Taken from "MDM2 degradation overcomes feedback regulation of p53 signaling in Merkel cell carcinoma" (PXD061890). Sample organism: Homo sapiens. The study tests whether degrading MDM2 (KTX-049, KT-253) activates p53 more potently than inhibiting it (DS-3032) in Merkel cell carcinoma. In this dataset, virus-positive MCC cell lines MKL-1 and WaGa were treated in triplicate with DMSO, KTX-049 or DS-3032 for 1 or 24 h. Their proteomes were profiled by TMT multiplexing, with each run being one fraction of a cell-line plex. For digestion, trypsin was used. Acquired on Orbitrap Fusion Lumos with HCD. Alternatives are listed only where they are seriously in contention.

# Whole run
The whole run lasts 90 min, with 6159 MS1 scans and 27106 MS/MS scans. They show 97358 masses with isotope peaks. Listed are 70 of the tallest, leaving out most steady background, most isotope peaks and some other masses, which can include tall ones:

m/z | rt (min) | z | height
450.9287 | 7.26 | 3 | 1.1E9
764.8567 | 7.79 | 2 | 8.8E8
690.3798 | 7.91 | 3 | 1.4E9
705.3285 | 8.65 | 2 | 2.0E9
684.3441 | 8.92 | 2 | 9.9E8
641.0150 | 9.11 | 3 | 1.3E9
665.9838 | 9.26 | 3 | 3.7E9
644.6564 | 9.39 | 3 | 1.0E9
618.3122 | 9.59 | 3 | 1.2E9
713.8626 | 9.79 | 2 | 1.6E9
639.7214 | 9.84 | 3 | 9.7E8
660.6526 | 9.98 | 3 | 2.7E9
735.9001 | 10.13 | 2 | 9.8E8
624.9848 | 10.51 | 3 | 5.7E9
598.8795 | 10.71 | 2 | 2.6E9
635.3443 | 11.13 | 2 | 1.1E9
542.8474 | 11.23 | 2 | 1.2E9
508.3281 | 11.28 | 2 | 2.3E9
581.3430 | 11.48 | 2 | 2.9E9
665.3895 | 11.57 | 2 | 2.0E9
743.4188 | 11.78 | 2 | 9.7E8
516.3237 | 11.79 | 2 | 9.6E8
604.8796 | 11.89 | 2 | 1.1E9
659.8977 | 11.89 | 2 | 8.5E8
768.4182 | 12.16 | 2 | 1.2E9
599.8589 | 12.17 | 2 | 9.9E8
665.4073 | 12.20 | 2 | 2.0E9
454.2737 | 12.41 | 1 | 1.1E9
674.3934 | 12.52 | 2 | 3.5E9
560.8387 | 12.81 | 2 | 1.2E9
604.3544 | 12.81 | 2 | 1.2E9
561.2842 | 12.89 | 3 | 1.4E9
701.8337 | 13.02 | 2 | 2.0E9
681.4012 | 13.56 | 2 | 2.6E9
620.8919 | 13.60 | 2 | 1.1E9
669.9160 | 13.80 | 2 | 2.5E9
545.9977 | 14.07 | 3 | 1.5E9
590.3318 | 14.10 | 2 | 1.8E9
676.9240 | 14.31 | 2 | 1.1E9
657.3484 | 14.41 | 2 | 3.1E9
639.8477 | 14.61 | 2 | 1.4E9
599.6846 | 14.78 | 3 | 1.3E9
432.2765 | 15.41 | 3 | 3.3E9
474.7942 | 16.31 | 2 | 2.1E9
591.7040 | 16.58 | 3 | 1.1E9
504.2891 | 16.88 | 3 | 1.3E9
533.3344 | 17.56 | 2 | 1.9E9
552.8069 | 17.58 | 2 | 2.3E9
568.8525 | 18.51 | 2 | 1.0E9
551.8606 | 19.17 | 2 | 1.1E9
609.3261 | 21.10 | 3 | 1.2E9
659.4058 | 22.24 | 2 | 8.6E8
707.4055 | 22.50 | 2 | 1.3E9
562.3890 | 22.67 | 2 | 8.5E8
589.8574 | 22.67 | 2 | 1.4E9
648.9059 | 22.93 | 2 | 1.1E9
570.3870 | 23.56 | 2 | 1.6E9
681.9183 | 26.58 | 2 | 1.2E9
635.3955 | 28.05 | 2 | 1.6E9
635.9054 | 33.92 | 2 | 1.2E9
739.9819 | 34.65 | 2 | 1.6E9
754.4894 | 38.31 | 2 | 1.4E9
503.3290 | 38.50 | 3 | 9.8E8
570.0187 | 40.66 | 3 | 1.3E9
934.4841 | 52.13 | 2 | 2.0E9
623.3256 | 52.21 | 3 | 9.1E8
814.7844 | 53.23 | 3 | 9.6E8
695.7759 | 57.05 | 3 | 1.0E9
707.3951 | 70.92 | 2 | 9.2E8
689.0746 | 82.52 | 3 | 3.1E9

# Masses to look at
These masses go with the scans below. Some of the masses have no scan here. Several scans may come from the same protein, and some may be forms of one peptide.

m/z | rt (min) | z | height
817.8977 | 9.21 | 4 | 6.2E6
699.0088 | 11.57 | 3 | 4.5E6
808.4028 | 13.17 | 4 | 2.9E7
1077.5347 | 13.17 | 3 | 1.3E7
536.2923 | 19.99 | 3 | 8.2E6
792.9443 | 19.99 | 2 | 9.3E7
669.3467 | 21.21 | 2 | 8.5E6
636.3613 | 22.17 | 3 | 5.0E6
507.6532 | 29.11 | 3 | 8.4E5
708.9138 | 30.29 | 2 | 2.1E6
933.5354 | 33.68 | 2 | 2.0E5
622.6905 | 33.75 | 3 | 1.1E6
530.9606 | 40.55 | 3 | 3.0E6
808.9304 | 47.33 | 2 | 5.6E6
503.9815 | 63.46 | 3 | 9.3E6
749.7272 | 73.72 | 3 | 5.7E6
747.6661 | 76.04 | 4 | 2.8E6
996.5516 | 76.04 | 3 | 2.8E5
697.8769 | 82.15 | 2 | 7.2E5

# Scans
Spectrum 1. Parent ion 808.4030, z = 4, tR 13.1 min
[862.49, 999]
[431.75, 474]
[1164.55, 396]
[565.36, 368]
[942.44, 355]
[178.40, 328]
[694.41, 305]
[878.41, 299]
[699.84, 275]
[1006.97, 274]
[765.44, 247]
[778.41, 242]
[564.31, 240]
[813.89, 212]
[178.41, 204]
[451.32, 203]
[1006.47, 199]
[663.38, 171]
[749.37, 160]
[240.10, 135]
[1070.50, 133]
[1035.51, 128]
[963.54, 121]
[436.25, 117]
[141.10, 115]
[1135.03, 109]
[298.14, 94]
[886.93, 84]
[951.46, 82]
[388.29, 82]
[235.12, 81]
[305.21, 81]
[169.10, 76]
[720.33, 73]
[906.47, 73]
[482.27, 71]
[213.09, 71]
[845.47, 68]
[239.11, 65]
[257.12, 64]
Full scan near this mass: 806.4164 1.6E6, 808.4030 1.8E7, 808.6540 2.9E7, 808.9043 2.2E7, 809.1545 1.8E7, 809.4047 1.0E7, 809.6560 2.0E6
Best match: [+304.2071]-MQVDQEEPHVEEQQQQTPAENK[+304.2071]
Estimated confidence: 99%
Competing matches: n/a
Source protein: Heat shock 70 kDa protein 4 (HSPA4, P34932)
Assignments: int PA-CO = 141.10; int PA = 169.10; int PH = 235.12; int QQ = 257.12; int PAE = 298.14; intact tag = 305.21; y5++ = 431.75; b1+ = 436.25; y1+ = 451.32; y6++ = 482.27; b2+ = 564.31; y2+ = 565.36; b3+ = 663.38; y3+ = 694.41; b9++ = 699.84; int PHVEEQ = 720.33; b10++ = 749.37; y4+ = 765.44; b4+ = 778.41; b11++ = 813.89; y5-NH3+ = 845.47; y5+ = 862.49; b12++ = 878.41; b5+ = 906.47; b13++ = 942.44; y6+ = 963.54; b14++ = 1006.47; b14++ isotope = 1006.97; b6+ = 1035.51; b15++ = 1070.50; b7+ = 1164.55

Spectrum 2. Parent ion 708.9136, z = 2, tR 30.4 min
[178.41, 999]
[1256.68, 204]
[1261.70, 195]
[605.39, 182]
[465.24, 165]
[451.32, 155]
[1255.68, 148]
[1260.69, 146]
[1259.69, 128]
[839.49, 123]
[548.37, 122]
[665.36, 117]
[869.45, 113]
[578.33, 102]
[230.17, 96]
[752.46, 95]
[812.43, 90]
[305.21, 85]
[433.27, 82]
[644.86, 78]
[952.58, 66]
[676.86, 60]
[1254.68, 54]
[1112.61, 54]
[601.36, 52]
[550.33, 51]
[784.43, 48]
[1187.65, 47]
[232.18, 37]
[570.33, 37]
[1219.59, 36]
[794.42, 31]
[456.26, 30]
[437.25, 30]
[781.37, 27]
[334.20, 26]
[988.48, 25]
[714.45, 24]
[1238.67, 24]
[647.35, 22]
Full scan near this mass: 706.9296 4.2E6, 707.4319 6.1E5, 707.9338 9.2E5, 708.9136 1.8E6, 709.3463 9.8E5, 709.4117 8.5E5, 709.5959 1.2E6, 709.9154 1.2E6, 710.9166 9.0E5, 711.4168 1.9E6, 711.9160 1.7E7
Best match: [+304.2071]-C[+57.0215]ISFGPK[+304.2071]
Estimated confidence: 99%
Competing matches: n/a
Source protein: Heat shock 70 kDa protein 4 (HSPA4, P34932)
Assignments: intact tag = 305.21; a1+ = 437.25; y1+ = 451.32; b1+ = 465.24; y2+ = 548.37; a2+ = 550.33; b2+ = 578.33; y3+ = 605.39; b3-H2O+ = 647.35; b3+ = 665.36; y4+ = 752.46; a4+ = 784.43; b4-H2O+ = 794.42; b4+ = 812.43; y5+ = 839.49; b5+ = 869.45; y6+ = 952.58

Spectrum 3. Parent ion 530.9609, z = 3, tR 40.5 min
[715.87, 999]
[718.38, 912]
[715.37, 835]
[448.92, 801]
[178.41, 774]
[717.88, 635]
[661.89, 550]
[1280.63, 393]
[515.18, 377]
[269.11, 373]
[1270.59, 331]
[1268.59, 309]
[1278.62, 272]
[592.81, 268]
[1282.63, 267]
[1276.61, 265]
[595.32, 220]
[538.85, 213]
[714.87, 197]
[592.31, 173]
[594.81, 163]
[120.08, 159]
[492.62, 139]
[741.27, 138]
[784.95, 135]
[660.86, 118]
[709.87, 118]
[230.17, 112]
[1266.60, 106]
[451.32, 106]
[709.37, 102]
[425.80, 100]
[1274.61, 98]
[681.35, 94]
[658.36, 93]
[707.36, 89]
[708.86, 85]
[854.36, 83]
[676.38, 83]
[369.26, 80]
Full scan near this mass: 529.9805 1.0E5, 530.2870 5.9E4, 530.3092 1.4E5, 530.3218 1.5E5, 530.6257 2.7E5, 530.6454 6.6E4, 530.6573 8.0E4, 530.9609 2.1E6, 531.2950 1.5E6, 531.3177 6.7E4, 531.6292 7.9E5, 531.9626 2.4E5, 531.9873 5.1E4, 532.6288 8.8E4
Best match: [+304.2071]-K[+304.2071]LPEMDID + a sodium ion in place of a proton (+21.982 Da) (site open)
Estimated confidence: 90%
Competing matches: n/a
Source protein: Heat shock 70 kDa protein 4 (HSPA4, P34932)
Assignments: y2+ = 269.11; b1++ = 369.26; b2++ = 425.80; y4+ = 515.18; b4++ = 538.85; b6++ = 661.89; y6+ = 741.27; y7+ = 854.36

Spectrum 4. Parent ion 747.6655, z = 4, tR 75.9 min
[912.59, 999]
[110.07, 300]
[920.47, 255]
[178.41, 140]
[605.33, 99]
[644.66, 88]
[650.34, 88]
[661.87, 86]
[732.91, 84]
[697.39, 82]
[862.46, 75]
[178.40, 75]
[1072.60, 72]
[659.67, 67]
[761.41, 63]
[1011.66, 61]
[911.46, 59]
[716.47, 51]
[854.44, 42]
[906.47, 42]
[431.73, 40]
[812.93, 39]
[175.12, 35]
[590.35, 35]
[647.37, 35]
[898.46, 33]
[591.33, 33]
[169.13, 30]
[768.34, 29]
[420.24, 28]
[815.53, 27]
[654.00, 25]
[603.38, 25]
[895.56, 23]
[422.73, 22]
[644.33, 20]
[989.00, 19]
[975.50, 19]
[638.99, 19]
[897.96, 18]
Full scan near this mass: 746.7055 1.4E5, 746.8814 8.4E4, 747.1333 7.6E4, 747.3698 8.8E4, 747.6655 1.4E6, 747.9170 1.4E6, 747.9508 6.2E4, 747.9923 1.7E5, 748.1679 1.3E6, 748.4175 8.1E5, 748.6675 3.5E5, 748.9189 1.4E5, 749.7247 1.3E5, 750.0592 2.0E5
Best match: [+304.2071]-DGLGNTPLHLAAC[+57.0215]TNHVPVITTLLR
Estimated confidence: 99%
Competing matches: n/a
Source protein: Ankyrin repeat domain-containing protein 54 (ANKRD54, Q6NXT1)
Assignments: immonium H = 110.07; y1+ = 175.12; b1+ = 420.24; b3+ = 590.35; y5+ = 603.38; b9++ = 605.33; b4+ = 647.37; b16+++ = 659.67; b10++ = 661.87; b11++ = 697.39; y6+ = 716.47; b12++ = 732.91; b5+ = 761.41; b13++ = 812.93; y7+ = 815.53; b14-H2O++ = 854.44; b6+ = 862.46; y8-NH3+ = 895.56; b15-H2O++ = 911.46; y8+ = 912.59; b15++ = 920.47; b16++ = 989.00; y9+ = 1011.66; b8+ = 1072.60

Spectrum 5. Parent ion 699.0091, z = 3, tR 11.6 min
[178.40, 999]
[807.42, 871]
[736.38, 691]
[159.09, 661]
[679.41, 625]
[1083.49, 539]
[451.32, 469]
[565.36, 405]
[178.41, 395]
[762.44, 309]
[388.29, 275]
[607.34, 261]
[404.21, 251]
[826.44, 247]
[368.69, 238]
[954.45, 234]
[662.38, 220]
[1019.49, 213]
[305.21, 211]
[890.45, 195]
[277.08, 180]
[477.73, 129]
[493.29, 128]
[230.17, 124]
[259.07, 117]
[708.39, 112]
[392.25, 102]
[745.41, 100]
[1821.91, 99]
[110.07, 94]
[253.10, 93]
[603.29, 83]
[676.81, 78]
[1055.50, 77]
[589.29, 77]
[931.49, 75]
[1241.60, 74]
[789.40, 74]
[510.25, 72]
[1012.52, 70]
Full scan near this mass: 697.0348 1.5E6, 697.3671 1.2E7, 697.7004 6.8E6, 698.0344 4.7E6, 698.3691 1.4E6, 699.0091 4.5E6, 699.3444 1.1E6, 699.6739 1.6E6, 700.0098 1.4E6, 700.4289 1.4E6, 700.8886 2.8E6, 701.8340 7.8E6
Best match: [+304.2071]-STNEAM[+15.9949]EWM[+15.9949]NNK[+304.2071]
Estimated confidence: 99%
Competing matches: n/a
Source protein: Heat shock 70 kDa protein 4 (HSPA4, P34932)
Assignments: immonium W = 159.09; int M[+15.9949]E-H2O = 259.07; int M[+15.9949]E = 277.08; intact tag = 305.21; b1+ = 392.25; y1+ = 451.32; b2+ = 493.29; y2+ = 565.36; b3+ = 607.34; y3-NH3+ = 662.38; y3+ = 679.41; a4+ = 708.39; b4+ = 736.38; y4-CH4SO+ = 762.44; b5-H2O+ = 789.40; b5+ = 807.42; y4+ = 826.44; b6-CH4SO+ = 890.45; b6+ = 954.45; y5+ = 1012.52; b7-CH4SO+ = 1019.49; a7+ = 1055.50; b7+ = 1083.49

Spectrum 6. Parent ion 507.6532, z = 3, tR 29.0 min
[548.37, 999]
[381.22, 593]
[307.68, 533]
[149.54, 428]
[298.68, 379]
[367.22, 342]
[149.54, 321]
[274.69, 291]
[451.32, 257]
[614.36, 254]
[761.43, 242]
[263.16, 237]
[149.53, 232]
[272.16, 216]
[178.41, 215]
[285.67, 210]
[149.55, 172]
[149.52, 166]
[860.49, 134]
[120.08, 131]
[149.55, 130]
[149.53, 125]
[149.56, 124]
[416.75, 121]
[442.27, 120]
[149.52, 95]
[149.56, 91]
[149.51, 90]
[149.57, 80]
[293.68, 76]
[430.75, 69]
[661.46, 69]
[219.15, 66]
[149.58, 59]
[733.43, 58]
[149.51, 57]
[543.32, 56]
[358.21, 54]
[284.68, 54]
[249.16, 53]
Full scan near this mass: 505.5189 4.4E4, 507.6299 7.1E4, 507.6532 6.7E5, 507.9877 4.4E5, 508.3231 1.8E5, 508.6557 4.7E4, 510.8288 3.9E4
Best match: [+304.2071]-HTAFVIPK[+304.2071]
Estimated confidence: 99%
Competing matches: n/a
Source protein: Small ribosomal subunit protein uS9m (MRPS9, P82933)
Assignments: immonium F = 120.08; b2-H2O++ = 263.16; b2++ = 272.16; y2++ = 274.69; b3-H2O++ = 298.68; b3++ = 307.68; b4++ = 381.22; b5++ = 430.75; b1+ = 442.27; y1+ = 451.32; b2+ = 543.32; y2+ = 548.37; b3+ = 614.36; y3+ = 661.46; a4+ = 733.43; b4+ = 761.43; b5+ = 860.49

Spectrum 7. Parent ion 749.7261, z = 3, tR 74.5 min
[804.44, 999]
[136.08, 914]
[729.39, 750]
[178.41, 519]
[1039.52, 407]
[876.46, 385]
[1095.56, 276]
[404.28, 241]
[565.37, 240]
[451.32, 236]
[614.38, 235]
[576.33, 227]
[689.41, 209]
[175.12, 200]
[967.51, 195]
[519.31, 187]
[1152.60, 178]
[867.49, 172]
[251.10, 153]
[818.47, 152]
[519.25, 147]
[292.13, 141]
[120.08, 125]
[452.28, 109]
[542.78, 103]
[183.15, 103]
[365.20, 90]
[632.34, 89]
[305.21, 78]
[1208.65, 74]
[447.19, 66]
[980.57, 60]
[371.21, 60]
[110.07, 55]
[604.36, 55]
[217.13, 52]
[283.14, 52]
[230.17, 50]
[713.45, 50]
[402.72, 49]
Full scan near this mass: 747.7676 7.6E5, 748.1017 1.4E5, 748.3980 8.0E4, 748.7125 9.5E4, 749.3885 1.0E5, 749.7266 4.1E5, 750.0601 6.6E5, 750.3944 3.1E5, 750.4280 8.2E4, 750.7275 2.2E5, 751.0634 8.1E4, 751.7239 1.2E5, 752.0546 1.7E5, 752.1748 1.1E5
Best match: [+304.2071]-VN[+0.9840]GIDYQLYFPITQDR
Estimated confidence: 99%
Competing matches: n/a
Source protein: Small ribosomal subunit protein uS9m (MRPS9, P82933)
Assignments: immonium F = 120.08; immonium Y = 136.08; y1+ = 175.12; int YQ = 292.13; intact tag = 305.21; y6++ = 365.20; b1+ = 404.28; y4+ = 519.25; b2+ = 519.31; b3+ = 576.33; y5+ = 632.34; b4+ = 689.41; y6+ = 729.39; b5+ = 804.44; y7+ = 876.46; b6+ = 967.51; y8+ = 1039.52; b7+ = 1095.56; y9+ = 1152.60; b8+ = 1208.65

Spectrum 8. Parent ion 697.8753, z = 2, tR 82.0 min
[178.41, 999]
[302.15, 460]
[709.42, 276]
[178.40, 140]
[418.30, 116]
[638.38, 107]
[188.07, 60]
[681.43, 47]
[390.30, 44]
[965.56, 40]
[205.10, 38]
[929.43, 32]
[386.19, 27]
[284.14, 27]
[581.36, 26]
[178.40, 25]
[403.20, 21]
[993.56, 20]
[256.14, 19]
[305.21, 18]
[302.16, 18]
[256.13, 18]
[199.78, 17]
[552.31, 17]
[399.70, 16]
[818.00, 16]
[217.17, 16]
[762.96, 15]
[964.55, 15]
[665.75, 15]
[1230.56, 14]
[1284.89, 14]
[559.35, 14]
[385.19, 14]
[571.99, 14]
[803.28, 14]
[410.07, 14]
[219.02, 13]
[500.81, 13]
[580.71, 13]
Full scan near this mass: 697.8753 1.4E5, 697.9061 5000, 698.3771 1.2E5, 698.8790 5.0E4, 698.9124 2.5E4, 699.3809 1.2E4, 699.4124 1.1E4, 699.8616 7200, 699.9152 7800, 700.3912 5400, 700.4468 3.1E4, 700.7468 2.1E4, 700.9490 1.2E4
Best match: [+304.2071]-IYGAPWTPW
Estimated confidence: 99%
Competing matches: n/a
Source protein: Metallophosphoesterase MPPED2 (MPPED2, Q15777)
Assignments: y1+ = 205.10; y2-H2O+ = 284.14; y2+ = 302.15; intact tag = 305.21; y3-H2O+ = 385.19; a1+ = 390.30; y3+ = 403.20; b1+ = 418.30; b2+ = 581.36; b3+ = 638.38; a4+ = 681.43; b4+ = 709.42

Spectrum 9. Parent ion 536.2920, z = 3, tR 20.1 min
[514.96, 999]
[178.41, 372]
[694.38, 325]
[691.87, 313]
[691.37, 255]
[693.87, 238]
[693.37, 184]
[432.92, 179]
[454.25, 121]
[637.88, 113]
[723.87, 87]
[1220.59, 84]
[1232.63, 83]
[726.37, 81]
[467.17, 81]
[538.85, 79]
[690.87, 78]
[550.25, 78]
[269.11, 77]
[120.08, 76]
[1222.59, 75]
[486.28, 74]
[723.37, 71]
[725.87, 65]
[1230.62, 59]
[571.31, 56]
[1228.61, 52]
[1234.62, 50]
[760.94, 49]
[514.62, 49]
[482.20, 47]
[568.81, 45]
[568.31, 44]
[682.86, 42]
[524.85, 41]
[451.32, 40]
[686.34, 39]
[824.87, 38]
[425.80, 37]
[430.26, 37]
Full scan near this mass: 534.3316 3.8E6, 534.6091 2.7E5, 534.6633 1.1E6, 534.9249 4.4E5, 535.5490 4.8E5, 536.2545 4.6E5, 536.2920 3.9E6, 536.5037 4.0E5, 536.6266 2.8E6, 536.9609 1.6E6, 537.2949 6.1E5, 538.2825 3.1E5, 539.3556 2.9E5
Best match: [+304.2071]-K[+304.2071]LPEM[+15.9949]DID plus a sodium ion in place of a proton (+21.982 Da), site not determined
Estimated confidence: 35%
Competing matches: n/a
Source protein: Heat shock 70 kDa protein 4 (HSPA4, P34932), if the peptide is right
Assignments: y2+ = 269.11; b2++ = 425.80; y4-CH4SO+ = 467.17; precursor-CH4SO+++ = 514.96; b4++ = 538.85

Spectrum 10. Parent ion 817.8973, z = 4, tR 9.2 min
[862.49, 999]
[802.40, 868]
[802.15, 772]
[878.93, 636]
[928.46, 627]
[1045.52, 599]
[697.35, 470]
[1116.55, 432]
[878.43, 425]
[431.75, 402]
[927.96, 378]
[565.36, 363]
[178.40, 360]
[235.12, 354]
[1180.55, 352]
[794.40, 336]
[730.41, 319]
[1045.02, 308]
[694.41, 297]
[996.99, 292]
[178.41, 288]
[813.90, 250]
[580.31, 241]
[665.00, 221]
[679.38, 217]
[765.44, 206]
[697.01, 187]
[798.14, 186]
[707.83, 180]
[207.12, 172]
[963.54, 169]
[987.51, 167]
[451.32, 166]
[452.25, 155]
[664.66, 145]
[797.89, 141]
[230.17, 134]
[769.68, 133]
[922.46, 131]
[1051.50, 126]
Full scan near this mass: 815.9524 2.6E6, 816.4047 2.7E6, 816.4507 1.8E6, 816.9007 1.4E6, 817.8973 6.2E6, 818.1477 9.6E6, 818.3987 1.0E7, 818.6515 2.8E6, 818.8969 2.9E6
Against scan 1, the neutral mass is about 37.98 Da heavier. Recurring here: that scan's y1+, y2+, y3+, y4+, y5+, y5++ and y6+.
Best match: [+304.2071]-M[+15.9949]QVDQEEPHVEEQQQQTPAENK[+304.2071] with a sodium ion in place of a proton (+21.982 Da); the site is not settled
Estimated confidence: 90%
Competing matches: n/a
Source protein: Heat shock 70 kDa protein 4 (HSPA4, P34932)
Assignments: int PH-CO = 207.12; int PH = 235.12; y5++ = 431.75; y1+ = 451.32; b1+ = 452.25; y2+ = 565.36; b2+ = 580.31; y14+++ = 664.66; y14+++ isotope = 665.00; b3+ = 679.38; y3+ = 694.41; y15+++ = 697.01; b9++ = 707.83; b4-CH4SO+ = 730.41; y4+ = 765.44; b4+ = 794.40; y11++ = 813.90; y5+ = 862.49; y12++ = 878.43; y12++ isotope = 878.93; b5+ = 922.46; y13++ = 927.96; y13++ isotope = 928.46; y6+ = 963.54; b6-CH4SO+ = 987.51; y15++ = 1045.02; y15++ isotope = 1045.52; b6+ = 1051.50; b7-CH4SO+ = 1116.55; b7+ = 1180.55

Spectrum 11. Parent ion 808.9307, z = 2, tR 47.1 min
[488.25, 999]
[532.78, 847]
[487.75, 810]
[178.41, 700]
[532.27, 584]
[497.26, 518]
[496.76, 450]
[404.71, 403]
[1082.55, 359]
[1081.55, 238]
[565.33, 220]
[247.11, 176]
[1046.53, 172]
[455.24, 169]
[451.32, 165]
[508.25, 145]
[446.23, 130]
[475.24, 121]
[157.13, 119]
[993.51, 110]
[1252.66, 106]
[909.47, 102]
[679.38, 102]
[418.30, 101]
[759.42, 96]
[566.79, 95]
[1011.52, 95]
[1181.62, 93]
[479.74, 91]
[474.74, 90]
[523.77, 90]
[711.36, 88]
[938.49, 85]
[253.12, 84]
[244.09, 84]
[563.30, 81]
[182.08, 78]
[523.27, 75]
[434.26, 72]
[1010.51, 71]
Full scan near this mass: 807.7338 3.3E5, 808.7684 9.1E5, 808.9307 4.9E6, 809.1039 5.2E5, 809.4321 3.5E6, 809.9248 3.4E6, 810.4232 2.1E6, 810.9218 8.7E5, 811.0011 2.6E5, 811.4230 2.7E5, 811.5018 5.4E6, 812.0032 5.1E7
Best match: [+304.2071]-LM[+15.9949]NETTAVALAY
Estimated confidence: 90%
Competing matches: n/a
Source protein: Heat shock 70 kDa protein 4 (HSPA4, P34932) (or a close relative)
Assignments: y1+ = 182.08; y2+ = 253.12; b1+ = 418.30; b2+ = 565.33; b3+ = 679.38; b5+ = 909.47; y9+ = 938.49; b6+ = 1010.51; b7+ = 1081.55

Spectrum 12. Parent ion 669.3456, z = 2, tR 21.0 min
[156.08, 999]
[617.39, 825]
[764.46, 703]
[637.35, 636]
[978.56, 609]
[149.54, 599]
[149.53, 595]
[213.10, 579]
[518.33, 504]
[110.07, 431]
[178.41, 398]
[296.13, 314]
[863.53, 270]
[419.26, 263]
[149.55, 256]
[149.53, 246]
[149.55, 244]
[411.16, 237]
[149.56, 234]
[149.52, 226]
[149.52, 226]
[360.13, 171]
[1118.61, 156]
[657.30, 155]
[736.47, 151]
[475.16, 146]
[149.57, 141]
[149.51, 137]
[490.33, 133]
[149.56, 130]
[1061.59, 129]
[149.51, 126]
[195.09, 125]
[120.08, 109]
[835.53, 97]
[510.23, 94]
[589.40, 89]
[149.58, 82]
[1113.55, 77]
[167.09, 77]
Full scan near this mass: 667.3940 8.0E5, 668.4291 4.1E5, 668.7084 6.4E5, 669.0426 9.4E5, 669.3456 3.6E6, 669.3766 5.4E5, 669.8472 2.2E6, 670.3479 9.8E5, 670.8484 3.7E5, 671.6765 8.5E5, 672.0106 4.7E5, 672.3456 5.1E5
Best match: [+304.2071]-NVVFVDM[+15.9949]GH
Estimated confidence: 99%
Competing matches: n/a
Source protein: Heat shock 70 kDa protein 4 (HSPA4, P34932)
Assignments: immonium H = 110.07; immonium F = 120.08; y1+ = 156.08; y2-H2O+ = 195.09; y2+ = 213.10; y3-CH4SO+ = 296.13; y3+ = 360.13; y4-CH4SO+ = 411.16; b1+ = 419.26; y4+ = 475.16; a2+ = 490.33; y5-CH4SO+ = 510.23; b2+ = 518.33; a3+ = 589.40; b3+ = 617.39; precursor-CH4SO++ = 637.35; y6-CH4SO+ = 657.30; a4+ = 736.47; b4+ = 764.46; a5+ = 835.53; b5+ = 863.53; b6+ = 978.56; b7-CH4SO+ = 1061.59; b8-CH4SO+ = 1118.61

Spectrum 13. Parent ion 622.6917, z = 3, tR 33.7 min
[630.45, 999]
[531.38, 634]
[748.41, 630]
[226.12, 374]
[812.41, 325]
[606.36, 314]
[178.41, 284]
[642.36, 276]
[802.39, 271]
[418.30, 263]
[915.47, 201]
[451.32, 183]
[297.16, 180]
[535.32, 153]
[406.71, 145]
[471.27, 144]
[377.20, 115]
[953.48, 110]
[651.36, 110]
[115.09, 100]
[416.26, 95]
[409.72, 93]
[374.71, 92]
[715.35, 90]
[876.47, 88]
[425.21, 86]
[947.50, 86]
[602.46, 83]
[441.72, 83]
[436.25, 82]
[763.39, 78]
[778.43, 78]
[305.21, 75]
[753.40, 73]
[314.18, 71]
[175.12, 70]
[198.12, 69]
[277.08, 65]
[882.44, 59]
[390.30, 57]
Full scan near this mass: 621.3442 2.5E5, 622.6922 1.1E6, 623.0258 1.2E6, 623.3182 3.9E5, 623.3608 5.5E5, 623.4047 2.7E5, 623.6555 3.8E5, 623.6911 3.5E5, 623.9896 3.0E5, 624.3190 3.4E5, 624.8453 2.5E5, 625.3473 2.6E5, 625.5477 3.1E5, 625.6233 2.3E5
Best match: [+304.2071]-LLVPQAQPPM[+15.9949]PAQR
Estimated confidence: 99%
Competing matches: n/a
Source protein: SWI/SNF-related matrix-associated actin-dependent regulator of chromatin subfamily D member 2 (SMARCD2, Q92925)
Assignments: y1+ = 175.12; int PQA = 297.16; intact tag = 305.21; y7-CH4SO++ = 374.71; a1+ = 390.30; y7++ = 406.71; b1+ = 418.30; int PQAQ = 425.21; y4+ = 471.27; b2+ = 531.38; a3+ = 602.46; b3+ = 630.45; y6-CH4SO+ = 651.36; y6+ = 715.35; y7-CH4SO+ = 748.41; y7+ = 812.41; y8-CH4SO+ = 876.47; y9-CH4SO+ = 947.50

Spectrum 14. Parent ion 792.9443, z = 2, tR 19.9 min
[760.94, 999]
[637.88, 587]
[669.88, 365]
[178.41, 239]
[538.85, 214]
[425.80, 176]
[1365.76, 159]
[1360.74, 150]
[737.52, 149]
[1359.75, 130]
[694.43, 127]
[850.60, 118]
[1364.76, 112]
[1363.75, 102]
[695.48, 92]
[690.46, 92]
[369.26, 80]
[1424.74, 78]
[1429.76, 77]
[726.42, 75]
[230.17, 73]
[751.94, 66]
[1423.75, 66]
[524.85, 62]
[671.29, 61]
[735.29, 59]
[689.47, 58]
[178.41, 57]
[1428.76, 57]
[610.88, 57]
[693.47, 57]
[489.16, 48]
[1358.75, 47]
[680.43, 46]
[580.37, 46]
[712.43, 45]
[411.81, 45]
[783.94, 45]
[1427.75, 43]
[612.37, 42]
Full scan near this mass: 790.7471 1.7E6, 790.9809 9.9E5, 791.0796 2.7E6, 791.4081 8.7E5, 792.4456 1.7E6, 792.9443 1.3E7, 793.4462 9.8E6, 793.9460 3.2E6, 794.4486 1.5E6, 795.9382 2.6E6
Best match: [+304.2071]-K[+304.2071]LPEM[+15.9949]DID
Estimated confidence: 99%
Competing matches: n/a
Source protein: Heat shock 70 kDa protein 4 (HSPA4, P34932)
Assignments: int PEM[+15.9949]D = 489.16; b4++ = 538.85; b5++ = 612.37; b6++ = 669.88; y6-CH4SO+ = 671.29; b7++ = 726.42; y6+ = 735.29; b1+ = 737.52; precursor-CH4SO++ = 760.94; precursor-H2O++ = 783.94; b2+ = 850.60

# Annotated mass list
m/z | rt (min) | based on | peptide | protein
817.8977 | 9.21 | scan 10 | [+304.2071]-M[+15.9949]QVDQEEPHVEEQQQQTPAENK[+304.2071] + a sodium ion in place of a proton (+21.982 Da) (site open) | HSPA4
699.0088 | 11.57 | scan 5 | [+304.2071]-STNEAM[+15.9949]EWM[+15.9949]NNK[+304.2071] | HSPA4
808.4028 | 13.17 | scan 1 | [+304.2071]-MQVDQEEPHVEEQQQQTPAENK[+304.2071] | HSPA4
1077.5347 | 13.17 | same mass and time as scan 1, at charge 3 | [+304.2071]-MQVDQEEPHVEEQQQQTPAENK[+304.2071] | HSPA4
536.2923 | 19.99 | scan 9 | [+304.2071]-K[+304.2071]LPEM[+15.9949]DID and a sodium ion in place of a proton (+21.982 Da), position not fixed by the fragments (only a guess) | HSPA4, if the peptide is right
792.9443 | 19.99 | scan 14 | [+304.2071]-K[+304.2071]LPEM[+15.9949]DID | HSPA4
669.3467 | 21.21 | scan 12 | [+304.2071]-NVVFVDM[+15.9949]GH | HSPA4
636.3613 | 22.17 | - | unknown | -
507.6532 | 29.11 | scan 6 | [+304.2071]-HTAFVIPK[+304.2071] | MRPS9
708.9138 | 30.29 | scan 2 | [+304.2071]-C[+57.0215]ISFGPK[+304.2071] | HSPA4
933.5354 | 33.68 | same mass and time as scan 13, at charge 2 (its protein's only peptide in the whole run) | [+304.2071]-LLVPQAQPPM[+15.9949]PAQR | SMARCD2 (rests on one peptide)
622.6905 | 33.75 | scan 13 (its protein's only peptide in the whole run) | [+304.2071]-LLVPQAQPPM[+15.9949]PAQR | SMARCD2 (rests on one peptide)
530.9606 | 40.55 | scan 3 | [+304.2071]-K[+304.2071]LPEMDID plus a sodium ion in place of a proton (+21.982 Da), site not determined | HSPA4
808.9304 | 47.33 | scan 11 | [+304.2071]-LM[+15.9949]NETTAVALAY | HSPA4 (or a close relative)
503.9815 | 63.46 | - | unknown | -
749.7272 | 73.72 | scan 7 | [+304.2071]-VN[+0.9840]GIDYQLYFPITQDR | MRPS9
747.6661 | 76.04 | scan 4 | [+304.2071]-DGLGNTPLHLAAC[+57.0215]TNHVPVITTLLR | ANKRD54
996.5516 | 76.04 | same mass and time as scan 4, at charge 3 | [+304.2071]-DGLGNTPLHLAAC[+57.0215]TNHVPVITTLLR | ANKRD54
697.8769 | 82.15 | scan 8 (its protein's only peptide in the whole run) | [+304.2071]-IYGAPWTPW | MPPED2 (rests on one peptide)

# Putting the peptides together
- Scans 1, 2, 3, 5, 10, 11, 12 and 14: 6 peptides of Heat shock 70 kDa protein 4 (HSPA4, P34932). These scans cover residues 38-44, 170-181, 197-205, 522-543, 737-748 and 833-840 of its 840 residues. 1 of the peptides could also come from a close relative. Scan 9 may belong here too.
- Scans 6 and 7: 2 peptides of Small ribosomal subunit protein uS9m (MRPS9, P82933). These scans cover residues 51-58 and 295-310 of its 396 residues.